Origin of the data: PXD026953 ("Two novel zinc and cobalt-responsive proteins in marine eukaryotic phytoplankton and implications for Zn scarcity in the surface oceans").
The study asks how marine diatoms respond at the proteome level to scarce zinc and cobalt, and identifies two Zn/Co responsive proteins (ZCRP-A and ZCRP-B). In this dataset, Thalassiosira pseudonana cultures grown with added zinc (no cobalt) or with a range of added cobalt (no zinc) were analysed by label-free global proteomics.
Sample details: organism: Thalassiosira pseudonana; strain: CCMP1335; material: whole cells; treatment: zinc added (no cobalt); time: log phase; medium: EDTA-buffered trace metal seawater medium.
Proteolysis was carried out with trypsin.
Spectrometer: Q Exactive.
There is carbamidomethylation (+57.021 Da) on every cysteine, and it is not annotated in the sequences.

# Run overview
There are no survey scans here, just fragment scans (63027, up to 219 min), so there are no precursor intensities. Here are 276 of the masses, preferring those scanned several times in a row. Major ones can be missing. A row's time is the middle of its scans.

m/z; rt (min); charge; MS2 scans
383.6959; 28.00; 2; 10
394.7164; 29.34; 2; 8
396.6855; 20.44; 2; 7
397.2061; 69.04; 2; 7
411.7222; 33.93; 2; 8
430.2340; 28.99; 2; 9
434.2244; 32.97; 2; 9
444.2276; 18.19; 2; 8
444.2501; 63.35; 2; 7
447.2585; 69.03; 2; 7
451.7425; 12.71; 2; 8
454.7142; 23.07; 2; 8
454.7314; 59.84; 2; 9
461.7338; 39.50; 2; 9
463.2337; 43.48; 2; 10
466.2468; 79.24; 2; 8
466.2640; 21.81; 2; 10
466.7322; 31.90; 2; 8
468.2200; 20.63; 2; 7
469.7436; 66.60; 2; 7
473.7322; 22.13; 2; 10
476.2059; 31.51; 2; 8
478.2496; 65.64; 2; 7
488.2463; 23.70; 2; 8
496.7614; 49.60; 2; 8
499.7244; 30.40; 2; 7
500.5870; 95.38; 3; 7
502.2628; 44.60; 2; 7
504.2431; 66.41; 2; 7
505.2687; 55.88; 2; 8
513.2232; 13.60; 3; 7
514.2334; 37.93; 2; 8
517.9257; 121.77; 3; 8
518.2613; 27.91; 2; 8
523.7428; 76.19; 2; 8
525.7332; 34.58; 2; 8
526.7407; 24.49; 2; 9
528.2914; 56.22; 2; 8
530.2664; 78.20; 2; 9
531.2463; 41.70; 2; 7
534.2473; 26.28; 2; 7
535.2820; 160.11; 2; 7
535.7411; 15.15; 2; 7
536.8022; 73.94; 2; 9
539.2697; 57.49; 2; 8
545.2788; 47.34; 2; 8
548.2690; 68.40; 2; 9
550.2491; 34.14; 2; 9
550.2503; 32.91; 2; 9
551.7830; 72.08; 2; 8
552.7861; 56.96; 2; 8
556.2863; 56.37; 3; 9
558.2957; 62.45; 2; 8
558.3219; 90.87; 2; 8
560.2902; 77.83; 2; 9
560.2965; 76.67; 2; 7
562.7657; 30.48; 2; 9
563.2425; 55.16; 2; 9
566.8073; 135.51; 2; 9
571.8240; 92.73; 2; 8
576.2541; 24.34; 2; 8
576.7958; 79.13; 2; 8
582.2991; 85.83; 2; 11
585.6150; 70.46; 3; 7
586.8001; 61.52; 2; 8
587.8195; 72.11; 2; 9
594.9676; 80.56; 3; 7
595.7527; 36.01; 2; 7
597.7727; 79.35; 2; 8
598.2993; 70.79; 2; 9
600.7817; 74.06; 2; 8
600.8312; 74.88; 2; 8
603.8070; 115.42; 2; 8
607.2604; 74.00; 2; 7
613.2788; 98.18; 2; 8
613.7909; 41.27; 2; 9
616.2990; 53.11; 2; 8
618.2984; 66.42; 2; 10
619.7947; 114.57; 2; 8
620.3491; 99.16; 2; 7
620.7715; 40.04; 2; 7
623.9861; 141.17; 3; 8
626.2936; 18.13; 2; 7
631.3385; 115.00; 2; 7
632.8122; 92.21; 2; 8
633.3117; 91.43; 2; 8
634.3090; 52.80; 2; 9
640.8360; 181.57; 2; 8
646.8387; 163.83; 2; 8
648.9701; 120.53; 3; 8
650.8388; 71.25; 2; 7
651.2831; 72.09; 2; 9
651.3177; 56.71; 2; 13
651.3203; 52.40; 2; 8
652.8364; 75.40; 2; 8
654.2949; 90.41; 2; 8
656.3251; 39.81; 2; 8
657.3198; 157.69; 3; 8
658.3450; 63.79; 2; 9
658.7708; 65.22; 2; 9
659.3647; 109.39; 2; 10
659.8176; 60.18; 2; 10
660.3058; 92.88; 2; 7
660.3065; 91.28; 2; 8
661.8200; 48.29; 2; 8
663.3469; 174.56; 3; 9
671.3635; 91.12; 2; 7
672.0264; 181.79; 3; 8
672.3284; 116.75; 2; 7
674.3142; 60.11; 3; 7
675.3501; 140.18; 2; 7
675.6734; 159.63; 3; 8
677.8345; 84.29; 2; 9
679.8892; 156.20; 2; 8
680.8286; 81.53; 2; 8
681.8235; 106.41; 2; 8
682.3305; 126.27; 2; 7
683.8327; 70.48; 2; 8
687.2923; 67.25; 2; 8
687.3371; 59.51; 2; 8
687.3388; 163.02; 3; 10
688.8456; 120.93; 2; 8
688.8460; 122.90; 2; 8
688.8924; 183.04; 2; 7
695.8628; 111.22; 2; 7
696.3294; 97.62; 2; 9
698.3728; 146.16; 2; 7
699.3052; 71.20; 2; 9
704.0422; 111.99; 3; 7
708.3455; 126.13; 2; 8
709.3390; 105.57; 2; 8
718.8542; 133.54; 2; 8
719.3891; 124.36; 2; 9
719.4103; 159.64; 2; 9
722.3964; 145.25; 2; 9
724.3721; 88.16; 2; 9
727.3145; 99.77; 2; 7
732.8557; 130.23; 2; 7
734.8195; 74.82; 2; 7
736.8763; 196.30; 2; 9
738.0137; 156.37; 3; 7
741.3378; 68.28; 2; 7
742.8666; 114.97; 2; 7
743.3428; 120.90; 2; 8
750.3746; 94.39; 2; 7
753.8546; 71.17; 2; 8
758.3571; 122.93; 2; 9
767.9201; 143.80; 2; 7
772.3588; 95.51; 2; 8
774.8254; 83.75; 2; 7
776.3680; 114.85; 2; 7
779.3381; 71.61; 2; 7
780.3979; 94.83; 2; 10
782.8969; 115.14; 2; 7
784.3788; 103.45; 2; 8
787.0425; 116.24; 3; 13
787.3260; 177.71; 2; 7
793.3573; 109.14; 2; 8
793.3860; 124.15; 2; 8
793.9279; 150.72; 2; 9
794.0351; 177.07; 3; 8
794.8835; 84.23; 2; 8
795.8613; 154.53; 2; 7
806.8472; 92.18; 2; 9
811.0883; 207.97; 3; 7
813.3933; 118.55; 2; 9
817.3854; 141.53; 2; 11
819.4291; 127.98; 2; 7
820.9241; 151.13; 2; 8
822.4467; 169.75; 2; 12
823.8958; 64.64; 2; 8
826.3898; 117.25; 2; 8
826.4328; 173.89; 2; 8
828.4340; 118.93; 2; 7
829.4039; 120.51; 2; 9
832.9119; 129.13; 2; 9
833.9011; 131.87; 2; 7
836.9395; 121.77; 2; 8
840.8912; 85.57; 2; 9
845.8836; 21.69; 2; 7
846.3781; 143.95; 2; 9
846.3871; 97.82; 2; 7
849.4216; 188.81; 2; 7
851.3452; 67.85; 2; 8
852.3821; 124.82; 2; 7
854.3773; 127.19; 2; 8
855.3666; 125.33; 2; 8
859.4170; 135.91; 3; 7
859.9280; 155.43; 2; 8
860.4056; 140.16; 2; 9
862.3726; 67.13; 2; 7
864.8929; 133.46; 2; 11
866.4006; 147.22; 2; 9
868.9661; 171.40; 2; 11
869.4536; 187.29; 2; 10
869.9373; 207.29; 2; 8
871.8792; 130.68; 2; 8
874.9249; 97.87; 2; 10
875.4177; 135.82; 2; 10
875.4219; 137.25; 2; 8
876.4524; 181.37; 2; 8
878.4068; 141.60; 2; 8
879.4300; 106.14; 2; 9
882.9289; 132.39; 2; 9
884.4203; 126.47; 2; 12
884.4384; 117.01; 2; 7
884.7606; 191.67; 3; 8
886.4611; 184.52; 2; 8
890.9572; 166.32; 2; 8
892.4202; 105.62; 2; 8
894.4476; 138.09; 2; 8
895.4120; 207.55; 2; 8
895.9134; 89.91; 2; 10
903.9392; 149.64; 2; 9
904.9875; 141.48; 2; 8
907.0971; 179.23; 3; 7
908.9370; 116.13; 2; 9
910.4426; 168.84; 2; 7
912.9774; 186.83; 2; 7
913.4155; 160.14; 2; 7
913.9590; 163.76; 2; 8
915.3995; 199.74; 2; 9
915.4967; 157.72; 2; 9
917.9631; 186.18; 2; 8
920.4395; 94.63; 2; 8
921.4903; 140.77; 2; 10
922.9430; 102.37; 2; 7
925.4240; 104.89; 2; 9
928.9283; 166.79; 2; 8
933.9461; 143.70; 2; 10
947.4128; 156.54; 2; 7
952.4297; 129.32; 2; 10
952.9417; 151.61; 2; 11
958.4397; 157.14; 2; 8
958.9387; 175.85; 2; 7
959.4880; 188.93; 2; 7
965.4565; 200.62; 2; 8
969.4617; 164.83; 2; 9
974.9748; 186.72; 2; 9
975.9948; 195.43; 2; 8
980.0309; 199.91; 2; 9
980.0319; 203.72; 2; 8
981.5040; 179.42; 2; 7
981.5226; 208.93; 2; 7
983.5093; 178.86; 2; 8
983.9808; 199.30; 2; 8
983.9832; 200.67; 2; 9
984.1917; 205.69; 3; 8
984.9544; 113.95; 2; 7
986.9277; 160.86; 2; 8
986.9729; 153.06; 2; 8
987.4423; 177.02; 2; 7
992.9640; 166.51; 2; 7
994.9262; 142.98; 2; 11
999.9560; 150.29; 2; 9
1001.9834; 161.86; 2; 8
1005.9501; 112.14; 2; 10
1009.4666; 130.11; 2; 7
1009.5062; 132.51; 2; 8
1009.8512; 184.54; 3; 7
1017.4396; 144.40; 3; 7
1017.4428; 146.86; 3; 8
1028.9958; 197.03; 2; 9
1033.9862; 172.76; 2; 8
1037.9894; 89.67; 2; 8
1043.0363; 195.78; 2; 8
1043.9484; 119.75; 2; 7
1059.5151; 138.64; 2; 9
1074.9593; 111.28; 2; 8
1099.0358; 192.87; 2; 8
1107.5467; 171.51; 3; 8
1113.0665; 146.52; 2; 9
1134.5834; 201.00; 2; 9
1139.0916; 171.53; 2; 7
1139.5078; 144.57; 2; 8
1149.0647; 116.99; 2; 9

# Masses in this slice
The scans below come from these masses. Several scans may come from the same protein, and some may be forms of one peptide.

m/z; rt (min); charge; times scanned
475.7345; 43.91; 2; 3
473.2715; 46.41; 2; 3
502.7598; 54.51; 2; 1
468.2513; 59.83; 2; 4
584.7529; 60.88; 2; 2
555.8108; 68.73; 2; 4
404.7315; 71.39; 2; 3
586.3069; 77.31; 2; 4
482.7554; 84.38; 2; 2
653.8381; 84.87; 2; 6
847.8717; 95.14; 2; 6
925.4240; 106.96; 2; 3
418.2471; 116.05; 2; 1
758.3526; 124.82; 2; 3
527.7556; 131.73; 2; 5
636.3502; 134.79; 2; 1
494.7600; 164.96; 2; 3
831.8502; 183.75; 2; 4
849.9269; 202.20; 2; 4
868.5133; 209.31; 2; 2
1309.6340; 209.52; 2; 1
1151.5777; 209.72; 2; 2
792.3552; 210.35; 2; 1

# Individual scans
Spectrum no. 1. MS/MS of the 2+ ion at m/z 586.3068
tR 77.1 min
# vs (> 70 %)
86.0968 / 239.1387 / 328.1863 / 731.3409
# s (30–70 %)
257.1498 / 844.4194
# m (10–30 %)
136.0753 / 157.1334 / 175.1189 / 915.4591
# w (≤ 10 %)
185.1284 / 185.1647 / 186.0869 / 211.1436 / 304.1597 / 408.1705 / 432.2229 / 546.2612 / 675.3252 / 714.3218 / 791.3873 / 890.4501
Best hit: (ac)-TIAIGQNQER [secure]
Fragment ions: 175.1189 = y1, 304.1597 = y2, 432.2229 = y3, 546.2612 = y4, 731.3409 = y6, 844.4194 = y7, 915.4591 = y8, 257.1498 = b2, 328.1863 = b3, 714.3218 = y6-NH3, 239.1387 = b2-H2O, 157.1334 = internal-IA-CO, 185.1284 = internal-IA, 186.0869 = internal-GQ, 86.0968 = immonium L/I

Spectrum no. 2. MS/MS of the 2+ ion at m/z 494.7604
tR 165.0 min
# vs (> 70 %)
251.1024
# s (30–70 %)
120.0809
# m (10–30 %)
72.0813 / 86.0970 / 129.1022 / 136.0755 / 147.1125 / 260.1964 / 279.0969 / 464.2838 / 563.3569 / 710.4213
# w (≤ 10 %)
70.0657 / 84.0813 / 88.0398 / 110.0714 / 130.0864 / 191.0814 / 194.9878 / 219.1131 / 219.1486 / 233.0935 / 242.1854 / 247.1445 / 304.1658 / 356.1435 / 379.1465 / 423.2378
Best hit: DYFVGFLK [secure]
Fragment ions: 147.1125 = y1, 260.1964 = y2, 464.2838 = y4, 563.3569 = y5, 710.4213 = y6, 279.0969 = b2, 129.1022 = y1-H2O, 130.0864 = y1-NH3, 242.1854 = y2-H2O, 88.0398 = a1, 251.1024 = a2, 219.1486 = internal-FV-CO, 247.1445 = internal-FV, 304.1658 = internal-FVG, 72.0813 = immonium V, 84.0813 = immonium K-NH3, 86.0970 = immonium L/I, 120.0809 = immonium F, 136.0755 = immonium Y

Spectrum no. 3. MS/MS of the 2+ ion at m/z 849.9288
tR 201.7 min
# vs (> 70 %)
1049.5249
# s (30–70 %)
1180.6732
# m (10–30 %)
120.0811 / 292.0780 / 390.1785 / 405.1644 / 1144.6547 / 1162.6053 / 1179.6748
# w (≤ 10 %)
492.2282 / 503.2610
Best hit: FGGQFIPETLSEAFR [uncertain]
Fragment ions: 1049.5249 = y9, 1162.6053 = y10, 390.1785 = b4, 120.0811 = immonium F

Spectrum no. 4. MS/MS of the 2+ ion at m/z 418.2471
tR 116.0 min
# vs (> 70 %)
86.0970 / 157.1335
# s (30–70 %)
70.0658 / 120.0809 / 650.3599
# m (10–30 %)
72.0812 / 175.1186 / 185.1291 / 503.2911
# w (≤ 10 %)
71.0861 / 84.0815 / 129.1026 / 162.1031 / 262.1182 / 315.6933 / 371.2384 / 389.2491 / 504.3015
Best hit: ALFNLTR with an M+1 precursor [secure]
Fragment ions: 175.1186 = y1, 389.2491 = y3, 503.2911 = y4, 650.3599 = y5, 185.1291 = b2, 371.2384 = y3-H2O, 157.1335 = a2, 262.1182 = internal-FN, 86.0970 = immonium L/I, 120.0809 = immonium F

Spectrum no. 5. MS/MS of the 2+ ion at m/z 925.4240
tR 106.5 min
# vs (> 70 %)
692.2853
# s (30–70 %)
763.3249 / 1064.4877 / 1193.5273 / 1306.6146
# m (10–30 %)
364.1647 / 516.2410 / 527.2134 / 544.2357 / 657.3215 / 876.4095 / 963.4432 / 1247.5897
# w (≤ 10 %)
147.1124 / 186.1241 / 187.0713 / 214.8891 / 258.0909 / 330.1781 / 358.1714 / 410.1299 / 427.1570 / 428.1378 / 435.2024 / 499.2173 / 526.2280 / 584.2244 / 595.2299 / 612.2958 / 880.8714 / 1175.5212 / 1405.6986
Best hit: ADGSNVLETSLAPCAGCK [secure]
Fragment ions: 147.1124 = y1, 364.1647 = y3, 435.2024 = y4, 595.2299 = y5, 692.2853 = y6, 763.3249 = y7, 876.4095 = y8, 963.4432 = y9, 1064.4877 = y10, 1193.5273 = y11, 1306.6146 = y12, 1405.6986 = y13, 187.0713 = b2, 544.2357 = b6, 657.3215 = b7, 1175.5212 = y11-H2O, 427.1570 = b5-H2O, 428.1378 = b5-NH3, 526.2280 = b6-H2O, 527.2134 = b6-NH3, 516.2410 = a6, 258.0909 = internal-PC, 358.1714 = internal-GSNV

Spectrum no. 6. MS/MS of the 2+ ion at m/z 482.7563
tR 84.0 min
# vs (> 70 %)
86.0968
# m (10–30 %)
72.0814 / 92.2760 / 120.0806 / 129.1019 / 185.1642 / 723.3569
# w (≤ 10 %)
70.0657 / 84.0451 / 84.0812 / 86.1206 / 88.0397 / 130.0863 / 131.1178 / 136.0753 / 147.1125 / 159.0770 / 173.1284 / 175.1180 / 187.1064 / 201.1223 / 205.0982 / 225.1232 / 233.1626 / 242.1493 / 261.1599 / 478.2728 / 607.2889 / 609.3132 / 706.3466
Best hit: IQNMGFVR [probable]
Fragment ions: 175.1180 = y1, 478.2728 = y4, 609.3132 = y5, 723.3569 = y6, 242.1493 = b2, 225.1232 = b2-NH3, 205.0982 = internal-GF, 72.0814 = immonium V, 84.0451 = immonium Q-NH3, 86.0968 = immonium L/I, 120.0806 = immonium F

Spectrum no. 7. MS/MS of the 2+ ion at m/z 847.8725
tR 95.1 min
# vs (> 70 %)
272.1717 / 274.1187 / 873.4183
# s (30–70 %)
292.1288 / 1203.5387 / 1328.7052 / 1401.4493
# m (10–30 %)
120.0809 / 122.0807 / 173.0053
Best hit: GSFAETNDGGATWEPR [probable]
Fragment ions: 272.1717 = y2, 873.4183 = y8, 1203.5387 = y11, 292.1288 = b3, 274.1187 = b3-H2O, 120.0809 = immonium F

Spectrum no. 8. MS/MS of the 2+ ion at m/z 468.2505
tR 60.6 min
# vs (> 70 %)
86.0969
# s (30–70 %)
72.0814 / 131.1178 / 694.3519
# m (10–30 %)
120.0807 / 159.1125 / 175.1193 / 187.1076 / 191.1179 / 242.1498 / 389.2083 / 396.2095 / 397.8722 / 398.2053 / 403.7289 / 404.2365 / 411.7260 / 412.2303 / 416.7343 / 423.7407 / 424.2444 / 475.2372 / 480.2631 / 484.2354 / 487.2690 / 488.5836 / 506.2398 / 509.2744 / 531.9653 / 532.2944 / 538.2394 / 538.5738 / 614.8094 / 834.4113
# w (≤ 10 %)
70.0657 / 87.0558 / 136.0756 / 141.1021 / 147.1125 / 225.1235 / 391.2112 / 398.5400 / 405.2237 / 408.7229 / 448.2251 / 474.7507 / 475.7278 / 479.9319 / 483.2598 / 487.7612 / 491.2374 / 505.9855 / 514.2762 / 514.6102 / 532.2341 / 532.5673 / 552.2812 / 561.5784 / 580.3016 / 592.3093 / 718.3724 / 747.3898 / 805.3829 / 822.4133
Best hit: LQNLYER [uncertain]
Fragment ions: 175.1193 = y1, 580.3016 = y4, 694.3519 = y5, 822.4133 = y6, 242.1498 = b2, 805.3829 = y6-NH3, 225.1235 = b2-NH3, 86.0969 = immonium L/I, 87.0558 = immonium N, 136.0756 = immonium Y

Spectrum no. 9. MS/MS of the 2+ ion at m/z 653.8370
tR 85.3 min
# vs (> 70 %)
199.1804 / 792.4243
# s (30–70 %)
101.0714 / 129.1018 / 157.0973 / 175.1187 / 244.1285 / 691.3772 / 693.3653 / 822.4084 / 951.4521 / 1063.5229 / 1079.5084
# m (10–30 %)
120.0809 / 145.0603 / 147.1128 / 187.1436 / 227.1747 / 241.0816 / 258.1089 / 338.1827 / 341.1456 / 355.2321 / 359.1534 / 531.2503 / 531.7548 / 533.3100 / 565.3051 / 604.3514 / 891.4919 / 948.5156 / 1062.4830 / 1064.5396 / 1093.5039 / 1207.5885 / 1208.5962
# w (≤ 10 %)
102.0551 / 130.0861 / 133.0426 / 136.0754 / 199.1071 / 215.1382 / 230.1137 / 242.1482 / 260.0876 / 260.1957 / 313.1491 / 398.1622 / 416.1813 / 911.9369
Best hit: VGSN(deam)GVTSACLIK [secure]
Fragment ions: 147.1128 = y1, 260.1957 = y2, 533.3100 = y4, 604.3514 = y5, 691.3772 = y6, 792.4243 = y7, 891.4919 = y8, 948.5156 = y9, 1207.5885 = y12, 157.0973 = b2, 244.1285 = b3, 359.1534 = b4, 416.1813 = b5, 130.0861 = y1-NH3, 341.1456 = b4-H2O, 398.1622 = b5-H2O, 129.1018 = a2, 260.0876 = internal-GSN(deam), 133.0426 = immonium C(cam), 1208.5962 = y12 13C

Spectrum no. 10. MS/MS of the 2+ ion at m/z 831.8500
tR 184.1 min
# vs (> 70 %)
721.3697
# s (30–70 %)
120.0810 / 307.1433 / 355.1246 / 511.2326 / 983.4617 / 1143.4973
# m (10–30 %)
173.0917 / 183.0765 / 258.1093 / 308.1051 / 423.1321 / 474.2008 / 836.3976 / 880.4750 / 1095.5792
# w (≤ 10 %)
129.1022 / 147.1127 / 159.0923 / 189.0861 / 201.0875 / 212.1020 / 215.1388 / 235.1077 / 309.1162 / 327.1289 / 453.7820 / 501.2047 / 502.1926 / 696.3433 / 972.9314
Best hit: EAGDFCFDPLGFCK [secure]
Fragment ions: 147.1127 = y1, 307.1433 = y2, 511.2326 = y4, 721.3697 = y6, 836.3976 = y7, 983.4617 = y8, 1143.4973 = y9, 201.0875 = b2, 258.1093 = b3, 129.1022 = y1-H2O, 183.0765 = b2-H2O, 355.1246 = b4-H2O, 502.1926 = b5-H2O, 173.0917 = a2, 308.1051 = internal-FC, 423.1321 = internal-DFC, 120.0810 = immonium F

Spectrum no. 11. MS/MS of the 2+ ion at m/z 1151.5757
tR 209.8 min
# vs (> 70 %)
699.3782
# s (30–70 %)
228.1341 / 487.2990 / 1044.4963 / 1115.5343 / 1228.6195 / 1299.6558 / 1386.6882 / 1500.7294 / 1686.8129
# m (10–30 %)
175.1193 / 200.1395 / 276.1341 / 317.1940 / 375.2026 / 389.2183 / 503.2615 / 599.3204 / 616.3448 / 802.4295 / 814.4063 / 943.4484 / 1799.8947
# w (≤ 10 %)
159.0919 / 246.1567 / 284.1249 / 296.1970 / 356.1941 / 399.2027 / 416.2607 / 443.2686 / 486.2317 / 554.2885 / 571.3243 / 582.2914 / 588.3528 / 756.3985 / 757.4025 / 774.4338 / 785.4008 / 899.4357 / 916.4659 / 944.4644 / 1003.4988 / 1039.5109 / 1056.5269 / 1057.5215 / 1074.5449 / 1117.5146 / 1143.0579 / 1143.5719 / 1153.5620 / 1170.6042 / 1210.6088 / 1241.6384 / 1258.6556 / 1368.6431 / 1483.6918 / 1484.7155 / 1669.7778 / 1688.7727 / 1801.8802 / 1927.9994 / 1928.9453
Best hit: NLFQLWNSALATEDPDAVAAR [secure]
Fragment ions: 175.1193 = y1, 246.1567 = y2, 317.1940 = y3, 416.2607 = y4, 487.2990 = y5, 699.3782 = y7, 814.4063 = y8, 943.4484 = y9, 1044.4963 = y10, 1115.5343 = y11, 1228.6195 = y12, 1299.6558 = y13, 1386.6882 = y14, 1500.7294 = y15, 1686.8129 = y16, 1799.8947 = y17, 228.1341 = b2, 375.2026 = b3, 503.2615 = b4, 616.3448 = b5, 802.4295 = b6, 916.4659 = b7, 1003.4988 = b8, 1074.5449 = b9, 1258.6556 = b11, 1210.6088 = y12-H2O, 1483.6918 = y15-NH3, 1669.7778 = y16-NH3, 486.2317 = b4-NH3, 599.3204 = b5-NH3, 785.4008 = b6-NH3, 899.4357 = b7-NH3, 1056.5269 = b9-H2O, 1170.6042 = b10-NH3, 1241.6384 = b11-NH3, 200.1395 = a2, 588.3528 = a5, 774.4338 = a6, 1143.0579 = precursor-NH3^2, 276.1341 = internal-FQ, 284.1249 = internal-PDA, 389.2183 = internal-LFQ, 159.0919 = immonium W

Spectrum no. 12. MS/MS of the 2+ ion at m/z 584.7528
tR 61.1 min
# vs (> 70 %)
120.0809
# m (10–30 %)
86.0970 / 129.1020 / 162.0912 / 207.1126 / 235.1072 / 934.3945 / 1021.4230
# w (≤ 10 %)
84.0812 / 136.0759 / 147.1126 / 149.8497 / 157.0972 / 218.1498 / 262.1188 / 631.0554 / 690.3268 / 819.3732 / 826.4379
Best hit: FSDEDEDLAK [secure]
Fragment ions: 147.1126 = y1, 218.1498 = y2, 690.3268 = y6, 819.3732 = y7, 934.3945 = y8, 1021.4230 = y9, 235.1072 = b2, 129.1020 = y1-H2O, 207.1126 = a2, 84.0812 = immonium K-NH3, 86.0970 = immonium L/I, 120.0809 = immonium F

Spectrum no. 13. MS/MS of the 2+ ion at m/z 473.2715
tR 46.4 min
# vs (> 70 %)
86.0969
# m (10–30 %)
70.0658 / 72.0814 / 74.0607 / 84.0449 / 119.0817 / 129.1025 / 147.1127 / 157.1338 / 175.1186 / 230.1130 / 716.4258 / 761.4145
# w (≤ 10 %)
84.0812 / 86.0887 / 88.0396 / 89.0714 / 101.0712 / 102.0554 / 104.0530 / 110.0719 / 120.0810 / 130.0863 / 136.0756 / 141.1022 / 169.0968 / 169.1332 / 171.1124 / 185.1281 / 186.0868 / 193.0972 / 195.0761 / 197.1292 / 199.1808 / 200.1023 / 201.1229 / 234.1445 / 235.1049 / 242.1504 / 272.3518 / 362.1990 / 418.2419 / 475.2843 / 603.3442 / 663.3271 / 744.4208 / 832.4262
Best hit: TQLQLQSK [secure]
Fragment ions: 147.1127 = y1, 234.1445 = y2, 362.1990 = y3, 475.2843 = y4, 603.3442 = y5, 716.4258 = y6, 230.1130 = b2, 129.1025 = y1-H2O, 130.0863 = y1-NH3, 74.0607 = a1, 242.1504 = internal-QL, 84.0449 = immonium Q-NH3, 84.0812 = immonium K-NH3, 86.0969 = immonium L/I, 101.0712 = immonium Q

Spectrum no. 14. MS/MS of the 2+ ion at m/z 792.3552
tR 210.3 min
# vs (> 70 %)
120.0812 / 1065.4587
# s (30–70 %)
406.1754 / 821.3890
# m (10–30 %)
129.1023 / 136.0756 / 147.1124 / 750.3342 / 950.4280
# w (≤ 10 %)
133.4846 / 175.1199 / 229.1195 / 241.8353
Best hit: (pyro)-QFFLDEADEMLSR [secure]
Fragment ions: 175.1199 = y1, 750.3342 = y6, 821.3890 = y7, 950.4280 = y8, 1065.4587 = y9, 406.1754 = b3, 229.1195 = internal-LD, 120.0812 = immonium F

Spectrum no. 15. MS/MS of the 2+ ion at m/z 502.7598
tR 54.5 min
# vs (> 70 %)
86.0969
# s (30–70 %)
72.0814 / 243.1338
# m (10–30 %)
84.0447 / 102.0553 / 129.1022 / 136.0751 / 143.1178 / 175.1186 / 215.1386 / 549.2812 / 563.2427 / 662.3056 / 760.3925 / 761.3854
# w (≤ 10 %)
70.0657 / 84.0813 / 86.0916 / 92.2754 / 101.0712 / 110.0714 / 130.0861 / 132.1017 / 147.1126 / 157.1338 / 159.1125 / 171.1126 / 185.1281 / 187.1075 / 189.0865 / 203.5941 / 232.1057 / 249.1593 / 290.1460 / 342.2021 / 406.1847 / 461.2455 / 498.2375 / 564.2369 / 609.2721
Best hit: no reliable match

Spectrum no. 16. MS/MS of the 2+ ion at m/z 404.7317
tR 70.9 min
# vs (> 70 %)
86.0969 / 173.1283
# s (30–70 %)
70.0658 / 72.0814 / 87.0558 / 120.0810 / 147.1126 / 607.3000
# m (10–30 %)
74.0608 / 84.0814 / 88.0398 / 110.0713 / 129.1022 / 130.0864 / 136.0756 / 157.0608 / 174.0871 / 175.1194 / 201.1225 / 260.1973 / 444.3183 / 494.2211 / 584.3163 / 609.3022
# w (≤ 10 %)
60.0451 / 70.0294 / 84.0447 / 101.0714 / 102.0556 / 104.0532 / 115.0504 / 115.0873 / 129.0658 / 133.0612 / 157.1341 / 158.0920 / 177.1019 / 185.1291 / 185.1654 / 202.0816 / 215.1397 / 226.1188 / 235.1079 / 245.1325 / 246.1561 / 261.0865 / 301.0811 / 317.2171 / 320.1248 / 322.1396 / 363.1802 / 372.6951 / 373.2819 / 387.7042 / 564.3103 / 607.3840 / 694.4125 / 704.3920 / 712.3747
Best hit: NSYALIK [probable]
Fragment ions: 147.1126 = y1, 260.1973 = y2, 373.2819 = y3, 444.3183 = y4, 607.3840 = y5, 694.4125 = y6, 202.0816 = b2, 129.1022 = y1-H2O, 130.0864 = y1-NH3, 87.0558 = a1, 174.0871 = a2, 322.1396 = internal-SYA, 60.0451 = immonium S, 84.0814 = immonium K-NH3, 86.0969 = immonium L/I, 136.0756 = immonium Y

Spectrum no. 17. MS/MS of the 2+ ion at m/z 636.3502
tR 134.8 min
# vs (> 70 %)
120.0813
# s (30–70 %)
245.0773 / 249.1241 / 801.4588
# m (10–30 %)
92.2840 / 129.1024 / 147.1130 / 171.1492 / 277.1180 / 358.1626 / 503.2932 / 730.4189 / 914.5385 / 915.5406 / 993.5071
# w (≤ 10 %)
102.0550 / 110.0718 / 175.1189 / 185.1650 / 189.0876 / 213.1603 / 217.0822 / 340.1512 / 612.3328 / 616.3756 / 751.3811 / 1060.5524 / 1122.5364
Best hit: EDLIANLGTVAR [secure]
Fragment ions: 175.1189 = y1, 503.2932 = y5, 616.3756 = y6, 730.4189 = y7, 801.4588 = y8, 914.5385 = y9, 245.0773 = b2, 358.1626 = b3, 340.1512 = b3-H2O, 102.0550 = a1, 217.0822 = a2, 915.5406 = y9 13C

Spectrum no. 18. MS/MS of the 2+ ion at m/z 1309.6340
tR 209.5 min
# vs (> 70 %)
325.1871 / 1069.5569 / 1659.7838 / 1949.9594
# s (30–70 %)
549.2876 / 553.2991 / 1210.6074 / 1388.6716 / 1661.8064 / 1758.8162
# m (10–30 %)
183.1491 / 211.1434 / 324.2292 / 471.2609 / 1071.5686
Best hit: PINLDGSYVGDVGFDPFYLSSIDK [probable]
Fragment ions: 549.2876 = y5, 1069.5569 = y9, 1388.6716 = y12, 1659.7838 = y15, 211.1434 = b2, 325.1871 = b3, 553.2991 = b5, 183.1491 = a2

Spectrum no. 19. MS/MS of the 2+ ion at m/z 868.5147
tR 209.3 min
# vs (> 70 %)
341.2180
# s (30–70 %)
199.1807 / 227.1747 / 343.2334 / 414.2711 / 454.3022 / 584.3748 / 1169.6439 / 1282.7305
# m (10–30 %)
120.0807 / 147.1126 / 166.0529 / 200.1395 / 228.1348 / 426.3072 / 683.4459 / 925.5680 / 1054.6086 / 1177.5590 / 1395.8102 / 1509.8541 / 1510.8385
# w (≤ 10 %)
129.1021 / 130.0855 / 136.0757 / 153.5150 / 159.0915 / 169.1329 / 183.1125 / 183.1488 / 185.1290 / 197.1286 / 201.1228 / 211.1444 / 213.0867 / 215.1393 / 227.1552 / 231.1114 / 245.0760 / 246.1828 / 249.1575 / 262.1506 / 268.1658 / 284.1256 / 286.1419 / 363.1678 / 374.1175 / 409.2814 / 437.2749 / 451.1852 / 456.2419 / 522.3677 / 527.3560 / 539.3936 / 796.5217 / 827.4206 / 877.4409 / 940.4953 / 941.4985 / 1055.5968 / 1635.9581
Best hit: LLNLLDEELVGLAPVK [secure]
Fragment ions: 147.1126 = y1, 246.1828 = y2, 343.2334 = y3, 414.2711 = y4, 527.3560 = y5, 584.3748 = y6, 683.4459 = y7, 796.5217 = y8, 925.5680 = y9, 1054.6086 = y10, 1169.6439 = y11, 1282.7305 = y12, 1395.8102 = y13, 1509.8541 = y14, 227.1747 = b2, 341.2180 = b3, 454.3022 = b4, 940.4953 = b8, 129.1021 = y1-H2O, 130.0855 = y1-NH3, 437.2749 = b4-NH3, 199.1807 = a2, 426.3072 = a4, 169.1329 = internal-PV-CO, 185.1290 = internal-LA, 197.1286 = internal-PV, 200.1395 = internal-LN-CO, 228.1348 = internal-LN, 245.0760 = internal-DE, 268.1658 = internal-APV, 374.1175 = internal-DEE, 456.2419 = internal-NLLD, 941.4985 = b8 13C

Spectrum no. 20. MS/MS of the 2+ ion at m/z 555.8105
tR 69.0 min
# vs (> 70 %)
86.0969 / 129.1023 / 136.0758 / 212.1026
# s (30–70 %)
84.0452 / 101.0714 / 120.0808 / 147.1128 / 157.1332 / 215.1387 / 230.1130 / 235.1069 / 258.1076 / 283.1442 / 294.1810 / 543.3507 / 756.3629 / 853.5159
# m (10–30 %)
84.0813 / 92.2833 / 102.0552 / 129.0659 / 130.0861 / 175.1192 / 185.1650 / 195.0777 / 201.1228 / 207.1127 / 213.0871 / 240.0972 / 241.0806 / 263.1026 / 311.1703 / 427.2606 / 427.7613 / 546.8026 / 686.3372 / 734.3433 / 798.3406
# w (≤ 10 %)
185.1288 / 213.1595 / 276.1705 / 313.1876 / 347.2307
Best hit: QEPNVPVTVK [probable]
Fragment ions: 147.1128 = y1, 347.2307 = y3, 543.3507 = y5, 853.5159 = y8, 427.2606 = y8^2, 258.1076 = b2, 129.1023 = y1-H2O, 130.0861 = y1-NH3, 240.0972 = b2-H2O, 241.0806 = b2-NH3, 101.0714 = a1, 230.1130 = a2, 546.8026 = precursor-H2O^2, 311.1703 = internal-PNV, 84.0452 = immonium E-H2O, 84.0813 = immonium K-NH3, 102.0552 = immonium E

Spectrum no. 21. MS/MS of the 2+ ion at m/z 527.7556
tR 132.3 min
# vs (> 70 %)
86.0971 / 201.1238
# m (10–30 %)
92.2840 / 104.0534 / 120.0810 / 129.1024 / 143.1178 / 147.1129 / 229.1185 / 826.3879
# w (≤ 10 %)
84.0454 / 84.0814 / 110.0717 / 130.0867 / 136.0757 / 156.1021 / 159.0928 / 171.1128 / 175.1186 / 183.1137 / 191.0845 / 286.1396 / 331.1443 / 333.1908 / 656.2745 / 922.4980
Best hit: DLGICYWK [secure]
Fragment ions: 147.1129 = y1, 333.1908 = y2, 656.2745 = y4, 826.3879 = y6, 229.1185 = b2, 286.1396 = b3, 129.1024 = y1-H2O, 130.0867 = y1-NH3, 201.1238 = a2, 143.1178 = internal-LG-CO, 171.1128 = internal-LG, 331.1443 = internal-GIC, 84.0814 = immonium K-NH3, 86.0971 = immonium L/I, 136.0757 = immonium Y, 159.0928 = immonium W

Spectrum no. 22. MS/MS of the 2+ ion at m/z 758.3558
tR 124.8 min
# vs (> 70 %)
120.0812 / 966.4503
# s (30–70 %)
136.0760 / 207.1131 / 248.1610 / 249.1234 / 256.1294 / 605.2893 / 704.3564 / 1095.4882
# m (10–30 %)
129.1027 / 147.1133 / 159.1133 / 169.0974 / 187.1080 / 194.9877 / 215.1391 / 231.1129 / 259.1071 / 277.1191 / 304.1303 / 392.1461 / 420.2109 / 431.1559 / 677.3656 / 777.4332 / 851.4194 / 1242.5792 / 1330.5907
Best hit: VSSFEDFVNAGDTK [probable]
Fragment ions: 147.1133 = y1, 248.1610 = y2, 420.2109 = y4, 605.2893 = y6, 704.3564 = y7, 851.4194 = y8, 966.4503 = y9, 1095.4882 = y10, 1242.5792 = y11, 187.1080 = b2, 129.1027 = y1-H2O, 169.0974 = b2-H2O, 256.1294 = b3-H2O, 159.1133 = a2, 249.1234 = internal-FE-CO, 259.1071 = internal-FE-H2O, 277.1191 = internal-FE, 392.1461 = internal-FED, 120.0812 = immonium F

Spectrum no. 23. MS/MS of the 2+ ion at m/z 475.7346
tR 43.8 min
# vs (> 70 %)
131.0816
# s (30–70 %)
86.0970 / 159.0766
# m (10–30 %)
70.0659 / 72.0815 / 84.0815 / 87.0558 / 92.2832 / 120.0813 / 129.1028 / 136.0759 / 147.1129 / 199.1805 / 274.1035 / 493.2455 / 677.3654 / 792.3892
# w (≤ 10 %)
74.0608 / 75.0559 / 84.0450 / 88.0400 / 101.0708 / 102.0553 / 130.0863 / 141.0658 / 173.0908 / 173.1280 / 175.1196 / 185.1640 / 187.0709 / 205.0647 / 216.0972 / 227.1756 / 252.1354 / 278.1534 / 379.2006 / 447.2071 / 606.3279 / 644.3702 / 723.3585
Best hit: SADAINTMK [secure]
Fragment ions: 147.1129 = y1, 278.1534 = y2, 379.2006 = y3, 493.2455 = y4, 606.3279 = y5, 677.3654 = y6, 792.3892 = y7, 159.0766 = b2, 274.1035 = b3, 129.1028 = y1-H2O, 130.0863 = y1-NH3, 141.0658 = b2-H2O, 131.0816 = a2, 187.0709 = internal-AD, 216.0972 = internal-NT, 74.0608 = immonium T, 84.0815 = immonium K-NH3, 86.0970 = immonium L/I, 87.0558 = immonium N, 88.0400 = immonium D

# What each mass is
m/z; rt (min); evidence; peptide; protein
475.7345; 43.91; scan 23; SADAINTMK; Lhcr11
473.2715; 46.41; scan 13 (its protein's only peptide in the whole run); TQLQLQSK; Mitochondriale tricarboxylate carrier protein (B8BU97) (rests on one peptide)
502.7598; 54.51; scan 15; unassigned; -
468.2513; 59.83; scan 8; LQNLYER (uncertain); RS6, if the peptide is right
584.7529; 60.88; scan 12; FSDEDEDLAK; Heat shock protein Hsp90 (B8C311)
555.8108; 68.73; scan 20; QEPNVPVTVK; Acireductone dioxygenase (B8CCB2)
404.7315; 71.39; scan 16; NSYALIK; Calcium/calmodulin-dependent protein kinase II association-domain domain-containing protein (B8CCH0)
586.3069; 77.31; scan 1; (ac)-TIAIGQNQER; psbD
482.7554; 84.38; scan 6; IQNMGFVR; Photosynthesis system II assembly factor Ycf48/Hcf136-like domain-containing protein (B8CFN3)
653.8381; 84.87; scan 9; VGSN(deam)GVTSACLIK; Uncharacterized protein (B8BQH4)
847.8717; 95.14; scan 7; GSFAETNDGGATWEPR; Photosynthesis system II assembly factor Ycf48/Hcf136-like domain-containing protein (B8CFN3)
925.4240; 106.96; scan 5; ADGSNVLETSLAPCAGCK; Uncharacterized protein (B8BQH4)
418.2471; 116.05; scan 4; ALFNLTR with an M+1 precursor; RS6
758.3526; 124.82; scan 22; VSSFEDFVNAGDTK; ACS1
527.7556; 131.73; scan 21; DLGICYWK; Acireductone dioxygenase (B8CCB2)
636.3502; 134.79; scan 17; EDLIANLGTVAR; Heat shock protein Hsp90 (B8C311)
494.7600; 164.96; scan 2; DYFVGFLK; Calcium/calmodulin-dependent protein kinase II association-domain domain-containing protein (B8CCH0)
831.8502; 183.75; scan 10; EAGDFCFDPLGFCK; Lhcr11
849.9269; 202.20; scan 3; FGGQFIPETLSEAFR (uncertain); trpAB, if the peptide is right
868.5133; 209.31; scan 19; LLNLLDEELVGLAPVK; cbbX
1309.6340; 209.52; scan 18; PINLDGSYVGDVGFDPFYLSSIDK; Lhcr11
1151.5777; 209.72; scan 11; NLFQLWNSALATEDPDAVAAR; Calcium/calmodulin-dependent protein kinase II association-domain domain-containing protein (B8CCH0)
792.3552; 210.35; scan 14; (pyro)-QFFLDEADEMLSR; RNA helicase (B8CC33)

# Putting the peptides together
- Scans 2, 11 and 16: 3 peptides of Calcium/calmodulin-dependent protein kinase II association-domain domain-containing protein (THAPSDRAFT_264181, B8CCH0, Thalassiosira pseudonana). These scans cover residues 9-29 and 46-60 of its 123 residues.
- Scans 5 and 9: 2 peptides of Uncharacterized protein (THAPSDRAFT_25918, B8BQH4, Thalassiosira pseudonana). These scans cover residues 71-88 and 226-238 of its 268 residues.
- Scans 6 and 7: 2 peptides of Photosynthesis system II assembly factor Ycf48/Hcf136-like domain-containing protein (THAPSDRAFT_11822, B8CFN3, Thalassiosira pseudonana). These scans cover residues 107-122 and 281-288 of its 406 residues.
- Scans 10, 18 and 23: 3 peptides of Fucoxanthin chlorophyll a/c light-harvesting protein (Lhcr11, B8BU33, Thalassiosira pseudonana). These scans cover residues 58-81, 186-199 and 202-210 of its 252 residues.
- Scans 12 and 17: 2 peptides of Heat shock protein Hsp90 (THAPSDRAFT_22766, B8C311, Thalassiosira pseudonana). These scans cover residues 73-84 and 524-533 of its 710 residues.
- Scans 20 and 21: 2 peptides of Acireductone dioxygenase (THAPSDRAFT_37443, B8CCB2, Thalassiosira pseudonana). These scans cover residues 30-39 and 43-50 of its 205 residues.